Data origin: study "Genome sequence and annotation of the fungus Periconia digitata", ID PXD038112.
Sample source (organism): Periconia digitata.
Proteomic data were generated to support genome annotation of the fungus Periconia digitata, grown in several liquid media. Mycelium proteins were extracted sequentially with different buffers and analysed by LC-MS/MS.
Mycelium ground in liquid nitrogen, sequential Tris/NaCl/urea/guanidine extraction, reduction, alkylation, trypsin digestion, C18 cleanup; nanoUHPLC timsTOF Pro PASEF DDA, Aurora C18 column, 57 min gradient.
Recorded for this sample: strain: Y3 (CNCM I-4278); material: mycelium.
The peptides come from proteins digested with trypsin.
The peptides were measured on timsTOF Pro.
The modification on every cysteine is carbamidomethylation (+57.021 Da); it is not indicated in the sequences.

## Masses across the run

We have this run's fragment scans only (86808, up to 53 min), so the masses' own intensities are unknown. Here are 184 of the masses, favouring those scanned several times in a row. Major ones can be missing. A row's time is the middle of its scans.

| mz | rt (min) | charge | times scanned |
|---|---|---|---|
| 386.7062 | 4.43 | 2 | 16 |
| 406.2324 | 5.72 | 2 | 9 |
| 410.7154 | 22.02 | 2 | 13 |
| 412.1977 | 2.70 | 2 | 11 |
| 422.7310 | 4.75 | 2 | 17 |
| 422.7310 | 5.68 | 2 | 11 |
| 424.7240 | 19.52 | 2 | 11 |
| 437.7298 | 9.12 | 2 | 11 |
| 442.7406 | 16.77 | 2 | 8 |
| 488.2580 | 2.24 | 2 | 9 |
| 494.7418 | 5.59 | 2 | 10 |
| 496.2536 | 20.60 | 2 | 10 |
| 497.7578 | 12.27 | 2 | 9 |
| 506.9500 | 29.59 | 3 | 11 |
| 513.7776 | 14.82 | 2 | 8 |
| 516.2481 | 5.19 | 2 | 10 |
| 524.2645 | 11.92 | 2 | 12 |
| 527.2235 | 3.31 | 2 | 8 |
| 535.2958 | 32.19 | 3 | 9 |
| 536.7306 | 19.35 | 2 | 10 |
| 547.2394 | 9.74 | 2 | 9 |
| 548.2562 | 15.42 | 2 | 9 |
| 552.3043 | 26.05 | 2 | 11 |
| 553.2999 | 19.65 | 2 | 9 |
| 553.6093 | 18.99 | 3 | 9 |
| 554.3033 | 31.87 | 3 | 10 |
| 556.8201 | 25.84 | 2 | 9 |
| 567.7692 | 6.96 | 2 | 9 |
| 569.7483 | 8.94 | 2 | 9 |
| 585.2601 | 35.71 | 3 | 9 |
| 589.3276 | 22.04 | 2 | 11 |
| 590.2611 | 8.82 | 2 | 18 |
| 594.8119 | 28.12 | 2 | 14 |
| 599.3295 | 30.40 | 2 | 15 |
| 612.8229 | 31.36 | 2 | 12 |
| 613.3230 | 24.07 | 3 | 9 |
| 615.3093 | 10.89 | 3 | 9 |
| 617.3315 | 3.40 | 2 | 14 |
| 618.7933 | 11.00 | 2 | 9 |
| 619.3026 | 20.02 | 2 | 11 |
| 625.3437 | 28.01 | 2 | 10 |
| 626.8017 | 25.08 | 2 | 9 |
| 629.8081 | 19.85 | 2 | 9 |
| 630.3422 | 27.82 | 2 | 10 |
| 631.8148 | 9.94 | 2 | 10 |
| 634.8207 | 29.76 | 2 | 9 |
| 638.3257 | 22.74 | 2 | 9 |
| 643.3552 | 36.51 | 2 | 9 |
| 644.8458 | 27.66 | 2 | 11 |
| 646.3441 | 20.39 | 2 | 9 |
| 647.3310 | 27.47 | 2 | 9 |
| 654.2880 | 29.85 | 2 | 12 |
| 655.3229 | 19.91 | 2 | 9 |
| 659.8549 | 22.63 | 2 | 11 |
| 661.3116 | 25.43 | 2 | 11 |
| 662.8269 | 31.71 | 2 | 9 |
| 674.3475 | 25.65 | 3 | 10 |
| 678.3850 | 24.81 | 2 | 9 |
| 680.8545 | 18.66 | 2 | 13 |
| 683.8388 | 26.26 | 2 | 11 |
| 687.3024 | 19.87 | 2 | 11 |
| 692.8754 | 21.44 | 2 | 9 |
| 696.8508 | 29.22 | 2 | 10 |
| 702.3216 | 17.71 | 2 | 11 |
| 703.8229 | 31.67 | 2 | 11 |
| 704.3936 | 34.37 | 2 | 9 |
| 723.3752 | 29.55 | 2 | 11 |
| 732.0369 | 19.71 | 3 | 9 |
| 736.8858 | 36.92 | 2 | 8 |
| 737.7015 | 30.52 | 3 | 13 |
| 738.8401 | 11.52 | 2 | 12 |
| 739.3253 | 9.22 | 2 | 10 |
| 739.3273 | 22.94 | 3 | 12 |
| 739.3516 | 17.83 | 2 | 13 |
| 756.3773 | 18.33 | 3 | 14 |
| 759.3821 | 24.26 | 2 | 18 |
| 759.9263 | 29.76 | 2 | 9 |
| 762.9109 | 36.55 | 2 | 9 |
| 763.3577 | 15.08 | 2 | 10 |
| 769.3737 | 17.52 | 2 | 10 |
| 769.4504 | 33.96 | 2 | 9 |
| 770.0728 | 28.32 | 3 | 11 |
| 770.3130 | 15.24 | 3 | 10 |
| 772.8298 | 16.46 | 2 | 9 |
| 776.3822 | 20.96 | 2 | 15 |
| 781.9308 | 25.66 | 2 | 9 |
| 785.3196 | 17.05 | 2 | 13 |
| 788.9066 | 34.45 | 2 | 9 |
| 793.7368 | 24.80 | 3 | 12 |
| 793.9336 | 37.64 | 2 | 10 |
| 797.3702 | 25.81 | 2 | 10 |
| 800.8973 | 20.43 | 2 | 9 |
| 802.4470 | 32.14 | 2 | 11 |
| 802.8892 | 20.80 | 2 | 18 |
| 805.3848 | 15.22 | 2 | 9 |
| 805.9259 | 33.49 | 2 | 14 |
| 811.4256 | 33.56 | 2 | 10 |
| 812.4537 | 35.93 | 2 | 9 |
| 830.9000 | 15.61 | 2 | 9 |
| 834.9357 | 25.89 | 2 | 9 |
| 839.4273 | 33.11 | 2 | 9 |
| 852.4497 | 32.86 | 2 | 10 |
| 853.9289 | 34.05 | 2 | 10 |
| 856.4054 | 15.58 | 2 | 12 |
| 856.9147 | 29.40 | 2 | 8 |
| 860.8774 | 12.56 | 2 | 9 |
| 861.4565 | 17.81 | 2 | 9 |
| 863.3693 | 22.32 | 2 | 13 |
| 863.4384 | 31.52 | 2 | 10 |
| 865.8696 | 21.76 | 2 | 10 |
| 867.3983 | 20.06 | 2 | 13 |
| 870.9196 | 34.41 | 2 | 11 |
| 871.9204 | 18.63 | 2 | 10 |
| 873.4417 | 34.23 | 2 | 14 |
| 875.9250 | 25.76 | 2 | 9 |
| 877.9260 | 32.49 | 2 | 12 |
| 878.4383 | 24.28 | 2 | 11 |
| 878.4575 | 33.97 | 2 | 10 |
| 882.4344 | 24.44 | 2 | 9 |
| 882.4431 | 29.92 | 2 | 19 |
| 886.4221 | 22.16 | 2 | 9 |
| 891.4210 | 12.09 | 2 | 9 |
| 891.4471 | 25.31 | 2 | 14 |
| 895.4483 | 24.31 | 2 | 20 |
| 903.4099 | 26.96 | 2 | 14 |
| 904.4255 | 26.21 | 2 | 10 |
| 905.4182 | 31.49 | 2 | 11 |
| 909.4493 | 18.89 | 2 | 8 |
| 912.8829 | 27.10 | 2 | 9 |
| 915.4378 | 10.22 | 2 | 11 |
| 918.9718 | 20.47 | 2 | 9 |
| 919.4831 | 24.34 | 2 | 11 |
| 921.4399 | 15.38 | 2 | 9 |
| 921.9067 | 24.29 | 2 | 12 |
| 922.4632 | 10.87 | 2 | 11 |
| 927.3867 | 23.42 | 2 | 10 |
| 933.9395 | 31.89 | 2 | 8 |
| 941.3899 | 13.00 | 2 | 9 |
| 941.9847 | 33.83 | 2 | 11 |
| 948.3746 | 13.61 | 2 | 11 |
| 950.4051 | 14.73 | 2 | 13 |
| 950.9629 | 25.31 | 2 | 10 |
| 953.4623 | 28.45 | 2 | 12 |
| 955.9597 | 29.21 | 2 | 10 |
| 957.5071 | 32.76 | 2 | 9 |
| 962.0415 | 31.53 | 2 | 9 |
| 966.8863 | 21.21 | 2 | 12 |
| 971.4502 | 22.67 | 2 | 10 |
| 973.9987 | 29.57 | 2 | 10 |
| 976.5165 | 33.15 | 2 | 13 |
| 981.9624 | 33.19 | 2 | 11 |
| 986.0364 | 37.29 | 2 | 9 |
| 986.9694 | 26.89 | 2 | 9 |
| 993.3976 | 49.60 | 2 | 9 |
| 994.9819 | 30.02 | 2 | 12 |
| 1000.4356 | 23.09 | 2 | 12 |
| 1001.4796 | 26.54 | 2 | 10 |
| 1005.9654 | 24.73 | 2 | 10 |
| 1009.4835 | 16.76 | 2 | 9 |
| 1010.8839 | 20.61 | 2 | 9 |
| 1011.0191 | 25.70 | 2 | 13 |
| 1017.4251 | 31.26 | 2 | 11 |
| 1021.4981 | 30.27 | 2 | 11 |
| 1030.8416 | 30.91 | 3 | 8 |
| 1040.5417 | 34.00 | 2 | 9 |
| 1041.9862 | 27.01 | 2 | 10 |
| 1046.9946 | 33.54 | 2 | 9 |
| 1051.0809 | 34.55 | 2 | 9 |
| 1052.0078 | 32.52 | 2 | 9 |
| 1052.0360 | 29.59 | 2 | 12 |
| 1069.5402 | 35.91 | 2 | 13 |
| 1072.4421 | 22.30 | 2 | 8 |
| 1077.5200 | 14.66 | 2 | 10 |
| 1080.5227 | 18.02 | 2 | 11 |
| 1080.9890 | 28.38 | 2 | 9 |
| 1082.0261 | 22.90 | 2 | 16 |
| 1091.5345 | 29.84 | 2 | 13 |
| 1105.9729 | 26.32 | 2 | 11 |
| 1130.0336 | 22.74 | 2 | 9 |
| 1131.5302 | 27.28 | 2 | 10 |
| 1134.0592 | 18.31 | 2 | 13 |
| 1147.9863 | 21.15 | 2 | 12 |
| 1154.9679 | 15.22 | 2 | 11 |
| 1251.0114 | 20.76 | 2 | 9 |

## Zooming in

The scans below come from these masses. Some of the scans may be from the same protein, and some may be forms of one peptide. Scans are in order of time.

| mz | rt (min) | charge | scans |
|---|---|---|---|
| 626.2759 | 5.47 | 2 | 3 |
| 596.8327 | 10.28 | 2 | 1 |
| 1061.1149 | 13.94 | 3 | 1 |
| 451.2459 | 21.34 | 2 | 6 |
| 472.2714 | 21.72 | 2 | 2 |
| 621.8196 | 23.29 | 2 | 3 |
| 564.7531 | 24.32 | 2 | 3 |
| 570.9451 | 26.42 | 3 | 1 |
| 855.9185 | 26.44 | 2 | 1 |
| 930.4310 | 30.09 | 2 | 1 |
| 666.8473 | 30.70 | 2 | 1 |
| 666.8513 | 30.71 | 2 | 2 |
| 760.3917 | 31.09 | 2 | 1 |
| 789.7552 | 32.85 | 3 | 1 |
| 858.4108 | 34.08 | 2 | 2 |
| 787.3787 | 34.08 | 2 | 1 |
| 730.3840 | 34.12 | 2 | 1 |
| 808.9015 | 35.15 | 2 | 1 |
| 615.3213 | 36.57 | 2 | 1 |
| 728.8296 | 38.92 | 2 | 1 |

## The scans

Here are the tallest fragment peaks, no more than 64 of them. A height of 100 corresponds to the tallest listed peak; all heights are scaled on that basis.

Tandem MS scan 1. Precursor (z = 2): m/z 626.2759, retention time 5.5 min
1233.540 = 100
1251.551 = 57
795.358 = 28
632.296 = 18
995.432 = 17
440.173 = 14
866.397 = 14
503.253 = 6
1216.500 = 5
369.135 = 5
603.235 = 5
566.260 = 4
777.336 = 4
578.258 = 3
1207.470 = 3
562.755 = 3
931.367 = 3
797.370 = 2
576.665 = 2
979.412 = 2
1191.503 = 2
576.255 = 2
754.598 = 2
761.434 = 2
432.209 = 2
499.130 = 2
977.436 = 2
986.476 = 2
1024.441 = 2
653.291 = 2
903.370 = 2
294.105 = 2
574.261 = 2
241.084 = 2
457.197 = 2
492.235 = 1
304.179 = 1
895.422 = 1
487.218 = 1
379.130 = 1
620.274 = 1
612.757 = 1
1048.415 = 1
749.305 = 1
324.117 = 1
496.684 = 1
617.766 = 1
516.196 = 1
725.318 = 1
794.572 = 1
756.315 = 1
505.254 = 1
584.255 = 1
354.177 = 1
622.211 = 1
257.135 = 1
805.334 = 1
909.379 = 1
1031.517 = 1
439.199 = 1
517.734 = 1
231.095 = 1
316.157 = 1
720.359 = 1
ID: QQEAYEAEQR
Probability correct: 0.99
From: Cytoskeleton assembly control protein (PDIGIT_LOCUS8702, A0A9W4UFQ7)
Matched peaks:
1251.551 precursor
795.358 y6
632.296 y5
995.432 y8
440.173 b4-NH3
866.397 y7
503.253 y4
369.135 b3-NH3
603.235 b5-NH3
777.336 y6-H2O
931.367 b8-H2O
977.436 y8-H2O
457.197 b4
749.305 b6
617.766 precursor-NH3++

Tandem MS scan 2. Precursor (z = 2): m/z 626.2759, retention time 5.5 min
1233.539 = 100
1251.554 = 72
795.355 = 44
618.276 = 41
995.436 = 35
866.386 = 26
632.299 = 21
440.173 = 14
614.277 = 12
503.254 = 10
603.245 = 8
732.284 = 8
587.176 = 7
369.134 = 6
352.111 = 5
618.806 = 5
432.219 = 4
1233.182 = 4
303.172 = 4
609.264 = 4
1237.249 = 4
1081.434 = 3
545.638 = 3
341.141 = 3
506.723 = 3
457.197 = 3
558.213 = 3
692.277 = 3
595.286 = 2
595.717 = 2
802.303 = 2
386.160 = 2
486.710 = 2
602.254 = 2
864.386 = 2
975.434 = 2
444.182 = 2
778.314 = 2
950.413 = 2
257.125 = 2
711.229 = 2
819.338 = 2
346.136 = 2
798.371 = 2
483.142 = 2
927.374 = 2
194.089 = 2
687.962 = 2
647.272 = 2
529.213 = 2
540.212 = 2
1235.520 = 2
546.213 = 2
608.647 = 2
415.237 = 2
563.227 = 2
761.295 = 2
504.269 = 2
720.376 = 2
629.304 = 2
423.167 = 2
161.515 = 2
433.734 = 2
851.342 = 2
Same precursor as scan 1 and at about the same time. Shared peaks include that scan's b4, y4, y5, y6, y7 and y8.
ID: QQEAYEAEQR
Probability correct: 0.99
From: Cytoskeleton assembly control protein (PDIGIT_LOCUS8702, A0A9W4UFQ7)
Matched peaks:
1251.554 precursor
795.355 y6
995.436 y8
866.386 y7
632.299 y5
440.173 b4-NH3
614.277 y5-H2O
503.254 y4
603.245 b5-NH3
732.284 b6-NH3
369.134 b3-NH3
432.219 y3
303.172 y2
457.197 b4
386.160 b3
602.254 b5-H2O
257.125 b2

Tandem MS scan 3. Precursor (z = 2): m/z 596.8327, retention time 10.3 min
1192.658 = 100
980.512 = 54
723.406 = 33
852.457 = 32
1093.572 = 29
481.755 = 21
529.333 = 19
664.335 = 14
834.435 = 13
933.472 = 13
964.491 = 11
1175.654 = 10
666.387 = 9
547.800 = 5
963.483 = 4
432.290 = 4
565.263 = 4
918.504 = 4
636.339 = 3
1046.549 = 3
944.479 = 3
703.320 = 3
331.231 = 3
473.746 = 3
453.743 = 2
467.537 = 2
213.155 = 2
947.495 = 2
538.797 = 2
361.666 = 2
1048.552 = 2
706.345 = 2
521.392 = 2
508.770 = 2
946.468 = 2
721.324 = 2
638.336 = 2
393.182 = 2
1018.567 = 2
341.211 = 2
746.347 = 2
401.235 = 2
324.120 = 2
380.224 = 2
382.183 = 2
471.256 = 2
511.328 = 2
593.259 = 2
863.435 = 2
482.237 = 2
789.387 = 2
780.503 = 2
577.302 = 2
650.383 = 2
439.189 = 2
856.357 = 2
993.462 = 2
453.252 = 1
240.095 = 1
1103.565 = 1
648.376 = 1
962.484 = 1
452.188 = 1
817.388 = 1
ID: VLQEGHPTALK
Probability correct: 0.99
From: Cytoskeleton assembly control protein (PDIGIT_LOCUS8702, A0A9W4UFQ7)
Matched peaks:
1192.658 precursor
980.512 y9
723.406 y7
852.457 y8
1093.572 y10
481.755 y9-H2O++
529.333 y5
664.335 b6
834.435 y8-H2O
933.472 b9
666.387 y6
963.483 y9-NH3
432.290 y4
636.339 a6
1046.549 b10
331.231 y3
213.155 b2
538.797 y10-NH3++
393.182 int GHPT
341.211 b3
511.328 y5-H2O
482.237 y9-NH3++
648.376 y6-H2O
962.484 y9-H2O
452.188 int QEGH

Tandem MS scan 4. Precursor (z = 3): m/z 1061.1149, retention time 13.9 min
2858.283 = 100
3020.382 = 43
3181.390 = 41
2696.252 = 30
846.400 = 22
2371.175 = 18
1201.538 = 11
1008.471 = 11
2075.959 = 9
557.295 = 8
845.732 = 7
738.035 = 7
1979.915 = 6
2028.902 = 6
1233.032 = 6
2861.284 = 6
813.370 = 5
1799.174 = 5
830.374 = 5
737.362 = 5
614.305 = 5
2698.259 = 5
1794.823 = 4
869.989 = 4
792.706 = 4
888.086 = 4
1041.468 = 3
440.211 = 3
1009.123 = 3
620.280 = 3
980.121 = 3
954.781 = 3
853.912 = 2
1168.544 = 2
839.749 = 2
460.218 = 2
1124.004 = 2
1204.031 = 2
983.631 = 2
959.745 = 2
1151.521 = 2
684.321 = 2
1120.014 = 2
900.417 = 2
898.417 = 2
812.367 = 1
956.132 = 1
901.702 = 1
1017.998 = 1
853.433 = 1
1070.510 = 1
ID: unassigned

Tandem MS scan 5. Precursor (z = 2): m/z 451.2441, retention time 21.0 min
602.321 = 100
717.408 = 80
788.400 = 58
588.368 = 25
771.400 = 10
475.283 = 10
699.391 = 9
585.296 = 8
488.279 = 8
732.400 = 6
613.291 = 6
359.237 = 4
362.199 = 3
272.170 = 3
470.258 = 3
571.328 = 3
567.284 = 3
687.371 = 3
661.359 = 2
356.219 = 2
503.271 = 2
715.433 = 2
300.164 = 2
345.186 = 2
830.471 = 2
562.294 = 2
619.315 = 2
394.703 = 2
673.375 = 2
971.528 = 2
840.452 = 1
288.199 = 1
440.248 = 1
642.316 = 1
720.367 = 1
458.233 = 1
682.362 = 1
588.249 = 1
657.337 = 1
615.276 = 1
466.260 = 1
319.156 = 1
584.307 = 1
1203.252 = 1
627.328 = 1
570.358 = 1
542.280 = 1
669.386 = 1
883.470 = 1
ID: LWNEALR
Probability correct: 0.95
From: V-type proton ATPase subunit C (PDIGIT_LOCUS7317, A0A9W4UE56)
Matched peaks:
602.321 y5
788.400 y6
585.296 y5-NH3
488.279 y4
359.237 y3
272.170 a2
394.703 y6++
288.199 y2
584.307 y5-H2O

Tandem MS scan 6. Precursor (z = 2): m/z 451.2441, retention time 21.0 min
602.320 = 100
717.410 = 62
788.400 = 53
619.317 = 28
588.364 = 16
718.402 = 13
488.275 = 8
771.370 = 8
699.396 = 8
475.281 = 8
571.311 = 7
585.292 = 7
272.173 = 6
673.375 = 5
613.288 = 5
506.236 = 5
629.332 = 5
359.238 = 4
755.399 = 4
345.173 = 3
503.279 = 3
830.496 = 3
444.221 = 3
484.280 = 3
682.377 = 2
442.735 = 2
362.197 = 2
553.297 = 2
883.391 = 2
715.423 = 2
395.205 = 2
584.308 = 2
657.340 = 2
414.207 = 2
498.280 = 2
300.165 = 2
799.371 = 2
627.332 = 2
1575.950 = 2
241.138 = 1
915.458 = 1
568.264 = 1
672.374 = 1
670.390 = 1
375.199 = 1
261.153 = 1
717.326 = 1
The same precursor as scan 5 and at about the same time. The peaks in common include that scan's y3, y4, y5 and y6.
ID: LWNEALR
Probability correct: 0.65
From: V-type proton ATPase subunit C (PDIGIT_LOCUS7317, A0A9W4UE56), if the peptide is right
Matched peaks:
602.320 y5
788.400 y6
488.275 y4
771.370 y6-NH3
585.292 y5-NH3
272.173 a2
359.238 y3
442.735 precursor-NH3++
584.308 y5-H2O
414.207 b3
300.165 b2

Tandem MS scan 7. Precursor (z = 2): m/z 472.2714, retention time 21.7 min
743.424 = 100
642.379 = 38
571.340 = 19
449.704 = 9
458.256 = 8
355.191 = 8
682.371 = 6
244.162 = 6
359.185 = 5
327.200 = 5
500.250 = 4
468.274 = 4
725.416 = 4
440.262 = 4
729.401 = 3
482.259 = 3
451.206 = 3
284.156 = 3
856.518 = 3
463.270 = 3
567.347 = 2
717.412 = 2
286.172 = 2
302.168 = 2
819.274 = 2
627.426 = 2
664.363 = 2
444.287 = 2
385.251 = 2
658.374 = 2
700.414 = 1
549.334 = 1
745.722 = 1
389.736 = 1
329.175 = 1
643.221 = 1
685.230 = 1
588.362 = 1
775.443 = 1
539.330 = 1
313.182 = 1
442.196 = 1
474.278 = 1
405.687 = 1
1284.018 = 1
ID: SLTAIVDPK
Probability correct: 0.99
From: V-type proton ATPase subunit C (PDIGIT_LOCUS7317, A0A9W4UE56)
Matched peaks:
743.424 y7
642.379 y6
571.340 y5
458.256 y4
355.191 b4-H2O
682.371 b7-H2O
244.162 y2
359.185 y3
468.274 b5-H2O
725.416 y7-H2O
284.156 b3-H2O
856.518 y8
463.270 precursor-H2O++
567.347 b6-H2O
286.172 y5++
302.168 b3
313.182 y6-NH3++

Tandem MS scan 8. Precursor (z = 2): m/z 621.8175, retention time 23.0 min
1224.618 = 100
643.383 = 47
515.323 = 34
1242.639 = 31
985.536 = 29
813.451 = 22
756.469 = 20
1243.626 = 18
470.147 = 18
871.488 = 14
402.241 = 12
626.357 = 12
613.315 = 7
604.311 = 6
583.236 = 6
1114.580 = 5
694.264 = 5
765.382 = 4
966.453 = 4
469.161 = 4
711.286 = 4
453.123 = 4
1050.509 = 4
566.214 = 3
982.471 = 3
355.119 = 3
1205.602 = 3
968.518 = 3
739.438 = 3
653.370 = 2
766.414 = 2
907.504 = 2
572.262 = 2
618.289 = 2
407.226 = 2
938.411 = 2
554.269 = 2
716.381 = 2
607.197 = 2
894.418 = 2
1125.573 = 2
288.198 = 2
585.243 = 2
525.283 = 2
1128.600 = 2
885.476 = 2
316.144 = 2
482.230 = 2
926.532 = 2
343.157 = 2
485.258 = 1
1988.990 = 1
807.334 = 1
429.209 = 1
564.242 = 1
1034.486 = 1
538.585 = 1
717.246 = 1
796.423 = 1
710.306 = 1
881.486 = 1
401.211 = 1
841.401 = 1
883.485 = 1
ID: QENDLQINIR
Probability correct: 0.99
From: Cytoskeleton assembly control protein (PDIGIT_LOCUS8702, A0A9W4UFQ7)
Matched peaks:
643.383 y5
515.323 y4
1242.639 precursor
985.536 y8
756.469 y6
470.147 b4-NH3
871.488 y7
402.241 y3
626.357 y5-NH3
613.315 precursor-NH3++
583.236 b5-NH3
1114.580 y9
469.161 b4-H2O
711.286 b6-NH3
1050.509 b9-H2O
355.119 b3-NH3
968.518 y8-NH3
739.438 y6-NH3
938.411 b8-NH3
288.198 y2
343.157 int NDL
710.306 b6-H2O
841.401 b7

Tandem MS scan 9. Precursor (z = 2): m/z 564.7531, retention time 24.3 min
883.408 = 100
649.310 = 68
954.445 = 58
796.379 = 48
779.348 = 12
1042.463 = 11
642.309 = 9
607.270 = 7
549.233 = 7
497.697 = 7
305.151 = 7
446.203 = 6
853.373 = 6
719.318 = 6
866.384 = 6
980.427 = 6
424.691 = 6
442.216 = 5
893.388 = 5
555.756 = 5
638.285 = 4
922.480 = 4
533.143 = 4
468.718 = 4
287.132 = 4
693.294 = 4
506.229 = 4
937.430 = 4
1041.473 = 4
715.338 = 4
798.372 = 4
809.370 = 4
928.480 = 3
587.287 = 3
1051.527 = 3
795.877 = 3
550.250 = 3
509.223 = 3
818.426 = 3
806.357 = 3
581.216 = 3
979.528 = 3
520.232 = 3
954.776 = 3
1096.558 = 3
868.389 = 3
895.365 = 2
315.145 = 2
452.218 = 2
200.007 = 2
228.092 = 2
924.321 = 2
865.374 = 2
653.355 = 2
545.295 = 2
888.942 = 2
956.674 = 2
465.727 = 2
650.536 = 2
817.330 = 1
ID: SSASFWQGMK
Probability correct: 0.99
From: Cytoskeleton assembly control protein (PDIGIT_LOCUS8702, A0A9W4UFQ7)
Matched peaks:
883.408 y7
649.310 y5
954.445 y8
796.379 y6
779.348 y6-NH3
446.203 y4-NH3
866.384 y7-NH3
555.756 precursor-H2O++
468.718 y8-H2O++
1041.473 y9
315.145 int WQ

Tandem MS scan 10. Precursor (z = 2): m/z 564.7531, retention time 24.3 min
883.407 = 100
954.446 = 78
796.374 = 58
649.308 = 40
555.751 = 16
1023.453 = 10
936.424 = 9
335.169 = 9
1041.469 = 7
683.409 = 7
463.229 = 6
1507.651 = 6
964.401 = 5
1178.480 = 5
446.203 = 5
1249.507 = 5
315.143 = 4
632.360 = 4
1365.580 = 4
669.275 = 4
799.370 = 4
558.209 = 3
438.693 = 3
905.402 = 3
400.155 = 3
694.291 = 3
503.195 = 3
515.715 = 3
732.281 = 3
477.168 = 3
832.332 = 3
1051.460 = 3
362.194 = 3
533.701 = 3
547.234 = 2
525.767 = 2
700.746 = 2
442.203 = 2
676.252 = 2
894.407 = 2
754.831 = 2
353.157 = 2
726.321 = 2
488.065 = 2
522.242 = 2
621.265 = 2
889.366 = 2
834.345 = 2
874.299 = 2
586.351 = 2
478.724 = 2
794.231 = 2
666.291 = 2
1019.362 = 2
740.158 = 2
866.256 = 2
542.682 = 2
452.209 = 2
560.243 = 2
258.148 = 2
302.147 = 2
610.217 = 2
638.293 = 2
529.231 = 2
The same precursor as scan 9 and at about the same time. The peaks in common include that scan's y5, y6, y7, y8 and y9.
ID: SSASFWQGMK
Probability correct: 0.99
From: Cytoskeleton assembly control protein (PDIGIT_LOCUS8702, A0A9W4UFQ7)
Matched peaks:
883.407 y7
954.446 y8
796.374 y6
649.308 y5
555.751 precursor-H2O++
1023.453 y9-H2O
936.424 y8-H2O
335.169 y3
1041.469 y9
463.229 y4
964.401 b9-H2O
446.203 y4-NH3
315.143 int WQ
442.203 y7++
834.345 b8-NH3
666.291 b6

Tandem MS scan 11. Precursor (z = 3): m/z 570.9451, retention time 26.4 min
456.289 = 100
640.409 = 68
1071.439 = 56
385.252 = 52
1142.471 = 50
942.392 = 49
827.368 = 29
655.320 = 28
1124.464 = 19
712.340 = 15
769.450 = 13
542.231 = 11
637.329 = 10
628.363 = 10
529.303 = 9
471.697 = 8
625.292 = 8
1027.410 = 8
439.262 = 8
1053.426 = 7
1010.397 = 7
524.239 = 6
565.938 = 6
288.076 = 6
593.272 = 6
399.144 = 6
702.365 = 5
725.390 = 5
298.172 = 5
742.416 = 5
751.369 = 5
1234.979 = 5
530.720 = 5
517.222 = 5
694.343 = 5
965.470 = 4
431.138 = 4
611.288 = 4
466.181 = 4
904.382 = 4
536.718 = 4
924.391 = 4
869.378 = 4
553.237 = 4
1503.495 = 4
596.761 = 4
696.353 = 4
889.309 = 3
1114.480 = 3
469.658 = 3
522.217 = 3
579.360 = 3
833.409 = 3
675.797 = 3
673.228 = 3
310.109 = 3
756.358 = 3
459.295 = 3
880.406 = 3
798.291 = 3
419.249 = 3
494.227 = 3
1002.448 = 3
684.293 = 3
ID: AMHTTLGDDEALAPLR
Probability correct: 0.99
From: Cytoskeleton assembly control protein (PDIGIT_LOCUS8702, A0A9W4UFQ7)
Matched peaks:
456.289 y4
640.409 y6
1071.439 b10
385.252 y3
1142.471 b11
942.392 b9
827.368 b8
655.320 b6
1124.464 b11-H2O
712.340 b7
769.450 y7
542.231 b5
471.697 b9++
439.262 y4-NH3
1053.426 b10-H2O
431.138 int DDEA
924.391 b9-H2O
1114.480 a11

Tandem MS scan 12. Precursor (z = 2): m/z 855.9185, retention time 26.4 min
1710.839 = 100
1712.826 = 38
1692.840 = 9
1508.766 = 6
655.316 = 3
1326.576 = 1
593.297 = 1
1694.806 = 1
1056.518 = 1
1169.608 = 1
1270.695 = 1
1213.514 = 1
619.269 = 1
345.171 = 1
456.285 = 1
ID: AMHTTLGDDEALAPLR
Probability correct: 0.90
From: Cytoskeleton assembly control protein (PDIGIT_LOCUS8702, A0A9W4UFQ7)
Matched peaks:
1508.766 y14
655.316 b6
1326.576 b13
1056.518 y10
1169.608 y11
619.269 b12-H2O++
456.285 y4

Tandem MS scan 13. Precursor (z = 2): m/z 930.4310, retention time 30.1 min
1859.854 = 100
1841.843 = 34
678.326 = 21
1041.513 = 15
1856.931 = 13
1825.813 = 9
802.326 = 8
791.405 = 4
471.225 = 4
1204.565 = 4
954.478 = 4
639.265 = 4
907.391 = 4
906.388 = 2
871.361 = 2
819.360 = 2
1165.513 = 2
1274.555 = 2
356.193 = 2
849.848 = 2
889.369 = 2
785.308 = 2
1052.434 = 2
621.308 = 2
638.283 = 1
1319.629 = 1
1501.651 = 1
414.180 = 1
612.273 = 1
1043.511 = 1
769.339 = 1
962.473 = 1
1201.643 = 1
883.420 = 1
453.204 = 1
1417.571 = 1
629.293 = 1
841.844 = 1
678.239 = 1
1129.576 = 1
ID: QNLDANYSYLGGNAFGR
Probability correct: 0.99
From: V-type proton ATPase subunit C (PDIGIT_LOCUS7317, A0A9W4UE56)
Matched peaks:
1859.854 precursor
678.326 y7
1041.513 y10
802.326 b7-NH3
791.405 y8
471.225 b4
1204.565 y11
954.478 y9
639.265 b6-NH3
906.388 b8
819.360 b7
1165.513 b10-NH3
356.193 b3
889.369 b8-NH3
1052.434 b9-NH3
621.308 y6
638.283 b6-H2O
453.204 b4-H2O

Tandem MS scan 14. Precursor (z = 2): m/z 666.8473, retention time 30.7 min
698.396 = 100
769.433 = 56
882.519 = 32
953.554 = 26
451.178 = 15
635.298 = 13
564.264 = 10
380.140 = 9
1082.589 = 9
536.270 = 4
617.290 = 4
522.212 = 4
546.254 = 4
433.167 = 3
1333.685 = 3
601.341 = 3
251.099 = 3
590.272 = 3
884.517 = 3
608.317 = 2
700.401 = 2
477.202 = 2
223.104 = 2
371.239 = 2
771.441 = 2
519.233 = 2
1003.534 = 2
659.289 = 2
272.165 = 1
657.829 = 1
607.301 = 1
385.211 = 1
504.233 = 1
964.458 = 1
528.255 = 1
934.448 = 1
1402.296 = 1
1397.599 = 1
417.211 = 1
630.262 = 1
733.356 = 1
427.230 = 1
ID: SYEALAPMVVPR
Probability correct: 0.99
From: V-type proton ATPase subunit C (PDIGIT_LOCUS7317, A0A9W4UE56)
Matched peaks:
698.396 y6
769.433 y7
882.519 y8
953.554 y9
451.178 b4
635.298 b6
564.264 b5
380.140 b3
1082.589 y10
536.270 a5
617.290 b6-H2O
546.254 b5-H2O
433.167 b4-H2O
601.341 y5
251.099 b2
223.104 a2
371.239 y3
272.165 y2
657.829 precursor-H2O++
607.301 a6

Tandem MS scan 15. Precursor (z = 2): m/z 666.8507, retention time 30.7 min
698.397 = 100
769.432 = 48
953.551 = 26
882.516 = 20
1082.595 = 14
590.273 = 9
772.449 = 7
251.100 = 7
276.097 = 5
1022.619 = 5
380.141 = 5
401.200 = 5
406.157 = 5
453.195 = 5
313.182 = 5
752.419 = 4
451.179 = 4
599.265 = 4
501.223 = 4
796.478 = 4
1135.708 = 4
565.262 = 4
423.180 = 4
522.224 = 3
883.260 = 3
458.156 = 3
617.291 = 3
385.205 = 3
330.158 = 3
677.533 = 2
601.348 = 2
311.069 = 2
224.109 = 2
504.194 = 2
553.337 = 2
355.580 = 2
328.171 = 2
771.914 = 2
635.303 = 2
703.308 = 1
The same precursor as scan 14 and at about the same time. Recurring here: that scan's b4, b6, y5, y6, y7, y8, y9 and y10.
ID: SYEALAPMVVPR
Probability correct: 0.99
From: V-type proton ATPase subunit C (PDIGIT_LOCUS7317, A0A9W4UE56)
Matched peaks:
698.397 y6
769.432 y7
953.551 y9
882.516 y8
1082.595 y10
251.100 b2
380.141 b3
451.179 b4
617.291 b6-H2O
385.205 int EALA
601.348 y5
635.303 b6

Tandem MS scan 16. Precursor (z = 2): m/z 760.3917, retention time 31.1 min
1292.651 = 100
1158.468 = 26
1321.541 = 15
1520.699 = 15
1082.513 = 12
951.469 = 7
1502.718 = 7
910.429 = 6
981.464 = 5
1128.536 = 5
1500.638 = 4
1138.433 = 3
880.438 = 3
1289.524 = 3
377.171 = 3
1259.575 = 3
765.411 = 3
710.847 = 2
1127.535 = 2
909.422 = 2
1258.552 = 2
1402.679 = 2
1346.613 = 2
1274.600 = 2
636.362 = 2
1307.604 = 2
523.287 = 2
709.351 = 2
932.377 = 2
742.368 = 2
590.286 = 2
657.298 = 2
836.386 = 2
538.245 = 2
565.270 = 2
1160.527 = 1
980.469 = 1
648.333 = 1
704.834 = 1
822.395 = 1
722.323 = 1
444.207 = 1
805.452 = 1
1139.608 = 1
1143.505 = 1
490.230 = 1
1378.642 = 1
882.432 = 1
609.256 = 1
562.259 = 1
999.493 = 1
ID: VQPIMADEIQTFK
Probability correct: 0.99
From: Cytoskeleton assembly control protein (PDIGIT_LOCUS8702, A0A9W4UFQ7)
Matched peaks:
1292.651 y11
1082.513 y9
951.469 y8
880.438 y7
765.411 y6
710.847 y12++
1402.679 y12-H2O
636.362 y5
523.287 y4
980.469 b9-NH3

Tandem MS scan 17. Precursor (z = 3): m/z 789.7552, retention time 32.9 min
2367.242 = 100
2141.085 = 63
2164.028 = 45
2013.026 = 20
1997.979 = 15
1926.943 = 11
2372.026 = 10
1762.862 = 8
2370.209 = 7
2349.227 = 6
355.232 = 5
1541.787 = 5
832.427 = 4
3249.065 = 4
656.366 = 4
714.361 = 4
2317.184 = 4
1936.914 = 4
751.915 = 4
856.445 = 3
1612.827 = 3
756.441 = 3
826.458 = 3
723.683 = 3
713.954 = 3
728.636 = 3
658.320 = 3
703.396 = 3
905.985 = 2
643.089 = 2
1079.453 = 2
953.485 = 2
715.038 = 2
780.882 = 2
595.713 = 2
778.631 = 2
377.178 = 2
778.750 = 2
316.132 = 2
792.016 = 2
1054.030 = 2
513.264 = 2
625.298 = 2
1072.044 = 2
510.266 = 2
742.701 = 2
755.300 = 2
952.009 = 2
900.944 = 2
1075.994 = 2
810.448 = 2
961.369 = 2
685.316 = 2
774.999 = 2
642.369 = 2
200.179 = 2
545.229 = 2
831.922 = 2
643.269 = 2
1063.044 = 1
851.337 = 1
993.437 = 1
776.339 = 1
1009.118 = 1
ID: LIQDSEYLDTHLIAVPNAQVK
Probability correct: 0.50
From: V-type proton ATPase subunit C (PDIGIT_LOCUS7317, A0A9W4UE56), if the peptide is right
Matched peaks:
2367.242 precursor
2141.085 y19
2013.026 y18
355.232 b3
1541.787 b13
656.366 y6
856.445 b15++
1612.827 b14
658.320 b11++
703.396 y13++
905.985 y16++
953.485 b17-NH3++
510.266 int PNAQV

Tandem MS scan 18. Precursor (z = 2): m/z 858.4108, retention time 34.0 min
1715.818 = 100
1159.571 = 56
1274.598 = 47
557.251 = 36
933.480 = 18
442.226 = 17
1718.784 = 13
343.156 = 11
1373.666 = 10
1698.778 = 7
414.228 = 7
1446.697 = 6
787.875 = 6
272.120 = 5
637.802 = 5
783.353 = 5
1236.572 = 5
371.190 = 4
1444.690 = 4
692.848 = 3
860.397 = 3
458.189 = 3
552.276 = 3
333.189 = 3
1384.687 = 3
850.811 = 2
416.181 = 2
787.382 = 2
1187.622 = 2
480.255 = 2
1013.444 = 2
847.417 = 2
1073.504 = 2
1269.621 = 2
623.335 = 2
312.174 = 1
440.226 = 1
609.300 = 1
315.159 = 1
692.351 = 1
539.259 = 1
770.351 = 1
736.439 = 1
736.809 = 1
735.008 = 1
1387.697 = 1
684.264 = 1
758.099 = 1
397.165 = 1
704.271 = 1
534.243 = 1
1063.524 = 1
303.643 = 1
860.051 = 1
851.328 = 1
ID: AAEAVDPEPINEFWK
Probability correct: 0.99
From: Cytoskeleton assembly control protein (PDIGIT_LOCUS8702, A0A9W4UFQ7)
Matched peaks:
1715.818 precursor
1159.571 y9
1274.598 y10
557.251 b6
933.480 y7
442.226 b5
343.156 b4
1373.666 y11
272.120 b3
637.802 y10++
783.353 b8
1236.572 b12
371.190 int AEAV
1444.690 y12
333.189 y2
787.382 y13++
480.255 y3
609.300 y4

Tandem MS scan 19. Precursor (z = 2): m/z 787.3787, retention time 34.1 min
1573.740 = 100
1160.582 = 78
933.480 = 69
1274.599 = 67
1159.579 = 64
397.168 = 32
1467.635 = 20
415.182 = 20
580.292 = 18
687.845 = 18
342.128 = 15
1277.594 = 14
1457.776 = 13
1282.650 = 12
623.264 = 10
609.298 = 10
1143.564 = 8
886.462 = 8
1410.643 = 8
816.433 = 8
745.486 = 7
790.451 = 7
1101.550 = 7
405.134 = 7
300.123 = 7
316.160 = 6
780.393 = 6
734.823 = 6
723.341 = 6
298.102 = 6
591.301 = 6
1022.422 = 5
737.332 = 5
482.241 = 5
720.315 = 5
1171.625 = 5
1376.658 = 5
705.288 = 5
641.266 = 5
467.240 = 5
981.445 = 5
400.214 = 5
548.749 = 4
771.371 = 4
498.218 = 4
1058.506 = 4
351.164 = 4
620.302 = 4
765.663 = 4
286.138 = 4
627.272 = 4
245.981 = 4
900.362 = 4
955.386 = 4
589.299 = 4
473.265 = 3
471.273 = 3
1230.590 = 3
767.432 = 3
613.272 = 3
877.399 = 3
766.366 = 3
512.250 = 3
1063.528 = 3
Relative to scan 18, the neutral mass is about 142.06 Da lighter. The peaks in common include that scan's y4, y7, y9 and y10. Shifted by that mass: that scan's b6 to 415.182 (b4 here).
ID: EAVDPEPINEFWK
Probability correct: 0.80
From: Cytoskeleton assembly control protein (PDIGIT_LOCUS8702, A0A9W4UFQ7), if the peptide is right
Matched peaks:
1573.740 precursor
1160.582 y9 isotope
933.480 y7
1274.599 y10
1159.579 y9
397.168 b4-H2O
415.182 b4
580.292 y9++
342.128 int DPE
623.264 b6-H2O
609.298 y4
1410.643 b12-NH3
316.160 y2-NH3
723.341 y5
591.301 y4-H2O
720.315 b7-H2O
641.266 b6
467.240 y7++
286.138 int AVD

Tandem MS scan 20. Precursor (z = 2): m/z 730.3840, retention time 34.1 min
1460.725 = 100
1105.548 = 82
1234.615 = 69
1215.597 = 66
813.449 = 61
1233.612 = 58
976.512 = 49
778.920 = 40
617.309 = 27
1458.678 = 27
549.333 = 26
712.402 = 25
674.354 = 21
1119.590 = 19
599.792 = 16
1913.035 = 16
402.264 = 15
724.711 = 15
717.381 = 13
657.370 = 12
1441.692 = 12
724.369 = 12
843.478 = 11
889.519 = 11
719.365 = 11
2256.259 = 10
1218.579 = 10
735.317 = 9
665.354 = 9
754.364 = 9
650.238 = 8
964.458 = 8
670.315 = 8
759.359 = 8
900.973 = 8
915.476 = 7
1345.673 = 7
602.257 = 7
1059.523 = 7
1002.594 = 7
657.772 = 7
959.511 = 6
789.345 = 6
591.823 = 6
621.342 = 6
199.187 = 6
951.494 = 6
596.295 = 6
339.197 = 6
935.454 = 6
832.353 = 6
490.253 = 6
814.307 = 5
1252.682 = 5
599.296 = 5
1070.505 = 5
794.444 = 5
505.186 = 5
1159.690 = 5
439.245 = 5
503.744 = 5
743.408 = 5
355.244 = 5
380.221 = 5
ID: LIQEYTYFLAAK
Probability correct: 0.99
From: Cytoskeleton assembly control protein (PDIGIT_LOCUS8702, A0A9W4UFQ7)
Matched peaks:
1105.548 y9
1234.615 y10 isotope
1215.597 y10-H2O
813.449 y7
1233.612 y10
976.512 y8
617.309 y10++
549.333 y5
712.402 y6

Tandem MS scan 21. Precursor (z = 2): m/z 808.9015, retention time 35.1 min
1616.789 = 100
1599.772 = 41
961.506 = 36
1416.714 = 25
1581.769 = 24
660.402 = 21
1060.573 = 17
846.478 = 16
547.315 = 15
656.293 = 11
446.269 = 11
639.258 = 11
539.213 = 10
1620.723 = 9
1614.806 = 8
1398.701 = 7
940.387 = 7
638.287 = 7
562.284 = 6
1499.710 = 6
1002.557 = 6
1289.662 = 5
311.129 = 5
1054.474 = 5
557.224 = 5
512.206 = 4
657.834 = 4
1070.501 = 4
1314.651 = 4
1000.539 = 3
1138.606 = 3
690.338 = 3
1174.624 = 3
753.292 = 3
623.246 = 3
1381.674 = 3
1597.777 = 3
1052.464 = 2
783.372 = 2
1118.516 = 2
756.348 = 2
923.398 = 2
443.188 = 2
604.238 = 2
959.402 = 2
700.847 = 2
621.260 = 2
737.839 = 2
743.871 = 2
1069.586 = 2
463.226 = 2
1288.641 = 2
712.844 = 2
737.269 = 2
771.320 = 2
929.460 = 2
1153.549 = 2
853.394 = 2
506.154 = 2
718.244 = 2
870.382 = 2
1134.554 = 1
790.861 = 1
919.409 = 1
ID: EAQNNVDWLTSLAR
Probability correct: 0.99
From: Cytoskeleton assembly control protein (PDIGIT_LOCUS8702, A0A9W4UFQ7)
Matched peaks:
1616.789 precursor
961.506 y8
1416.714 y12
660.402 y6
1060.573 y9
846.478 y7
547.315 y5
656.293 b6
446.269 y4
639.258 b6-NH3
539.213 b5-H2O
1398.701 y12-H2O
940.387 b8-NH3
638.287 b6-H2O
311.129 b3-H2O
557.224 b5
1070.501 b9
1174.624 y10
1052.464 b9-H2O
443.188 b4
1288.641 y11
771.320 b7

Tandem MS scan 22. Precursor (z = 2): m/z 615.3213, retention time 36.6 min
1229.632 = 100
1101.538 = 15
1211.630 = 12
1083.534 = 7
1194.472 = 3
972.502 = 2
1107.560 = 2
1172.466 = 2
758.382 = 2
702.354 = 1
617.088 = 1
ID: no confident match

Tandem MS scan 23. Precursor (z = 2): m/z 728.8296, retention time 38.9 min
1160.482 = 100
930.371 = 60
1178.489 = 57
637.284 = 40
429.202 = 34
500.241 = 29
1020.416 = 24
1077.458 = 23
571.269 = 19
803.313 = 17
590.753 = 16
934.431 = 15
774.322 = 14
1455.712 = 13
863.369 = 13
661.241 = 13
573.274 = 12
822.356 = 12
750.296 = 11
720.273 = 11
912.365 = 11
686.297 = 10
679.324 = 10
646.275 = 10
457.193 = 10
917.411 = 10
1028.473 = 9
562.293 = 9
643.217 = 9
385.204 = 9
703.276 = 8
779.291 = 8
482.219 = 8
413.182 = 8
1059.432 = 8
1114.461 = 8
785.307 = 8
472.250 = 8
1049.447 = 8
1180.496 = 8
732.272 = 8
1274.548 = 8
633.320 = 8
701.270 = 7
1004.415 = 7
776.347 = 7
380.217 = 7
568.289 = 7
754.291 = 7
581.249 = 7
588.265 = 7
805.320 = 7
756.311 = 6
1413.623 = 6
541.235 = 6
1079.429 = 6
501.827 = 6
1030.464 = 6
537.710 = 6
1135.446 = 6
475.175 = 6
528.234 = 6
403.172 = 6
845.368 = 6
ID: SAAQAAADDEFTLF
Probability correct: 0.80
From: V-type proton ATPase subunit C (PDIGIT_LOCUS7317, A0A9W4UE56), if the peptide is right
Matched peaks:
1160.482 b12-H2O
930.371 b10
1178.489 b12
429.202 b5
500.241 b6
1077.458 b11
571.269 b7
912.365 b10-H2O
686.297 b8
1028.473 y9
1059.432 b11-H2O
472.250 a6
1049.447 a11
1274.548 b13-NH3
380.217 y3

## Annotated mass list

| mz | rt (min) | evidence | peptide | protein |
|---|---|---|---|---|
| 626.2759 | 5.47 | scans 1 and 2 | QQEAYEAEQR | Cytoskeleton assembly control protein (A0A9W4UFQ7) |
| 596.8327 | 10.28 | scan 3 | VLQEGHPTALK | Cytoskeleton assembly control protein (A0A9W4UFQ7) |
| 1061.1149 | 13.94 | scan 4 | no label | - |
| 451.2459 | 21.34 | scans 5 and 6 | LWNEALR | V-type proton ATPase subunit C (A0A9W4UE56) |
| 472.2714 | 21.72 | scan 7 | SLTAIVDPK | V-type proton ATPase subunit C (A0A9W4UE56) |
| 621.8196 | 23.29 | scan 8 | QENDLQINIR | Cytoskeleton assembly control protein (A0A9W4UFQ7) |
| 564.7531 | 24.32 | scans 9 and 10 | SSASFWQGMK | Cytoskeleton assembly control protein (A0A9W4UFQ7) |
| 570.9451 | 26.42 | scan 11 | AMHTTLGDDEALAPLR | Cytoskeleton assembly control protein (A0A9W4UFQ7) |
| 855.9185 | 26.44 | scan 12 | AMHTTLGDDEALAPLR | Cytoskeleton assembly control protein (A0A9W4UFQ7) |
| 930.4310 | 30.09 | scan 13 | QNLDANYSYLGGNAFGR | V-type proton ATPase subunit C (A0A9W4UE56) |
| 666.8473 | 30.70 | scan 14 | SYEALAPMVVPR | V-type proton ATPase subunit C (A0A9W4UE56) |
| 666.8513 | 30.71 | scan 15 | SYEALAPMVVPR | V-type proton ATPase subunit C (A0A9W4UE56) |
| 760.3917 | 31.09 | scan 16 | VQPIMADEIQTFK | Cytoskeleton assembly control protein (A0A9W4UFQ7) |
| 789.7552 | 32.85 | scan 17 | LIQDSEYLDTHLIAVPNAQVK (only a guess) | V-type proton ATPase subunit C (A0A9W4UE56), if the peptide is right |
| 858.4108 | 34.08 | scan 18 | AAEAVDPEPINEFWK | Cytoskeleton assembly control protein (A0A9W4UFQ7) |
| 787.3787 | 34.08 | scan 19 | EAVDPEPINEFWK (uncertain) | Cytoskeleton assembly control protein (A0A9W4UFQ7), if the peptide is right |
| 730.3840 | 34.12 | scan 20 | LIQEYTYFLAAK | Cytoskeleton assembly control protein (A0A9W4UFQ7) |
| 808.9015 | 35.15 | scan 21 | EAQNNVDWLTSLAR | Cytoskeleton assembly control protein (A0A9W4UFQ7) |
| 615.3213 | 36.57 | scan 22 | no label | - |
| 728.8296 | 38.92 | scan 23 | SAAQAAADDEFTLF (uncertain) | V-type proton ATPase subunit C (A0A9W4UE56), if the peptide is right |

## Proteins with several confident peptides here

- Scans 1, 2, 3, 8, 9, 10, 11, 12, 16, 18, 20 and 21: 9 peptides of Cytoskeleton assembly control protein (PDIGIT_LOCUS8702, A0A9W4UFQ7). These scans cover residues 10-19, 46-68, 76-100, 114-125, 214-229, 293-307 and 313-322 of its 1048 residues. Scan 19 may belong here too.
- Scans 5, 7, 13, 14 and 15: 4 peptides of V-type proton ATPase subunit C (PDIGIT_LOCUS7317, A0A9W4UE56). These scans cover residues 170-178, 205-216, 280-286 and 338-354 of its 392 residues. Scans 6, 17 and 23 may belong here too.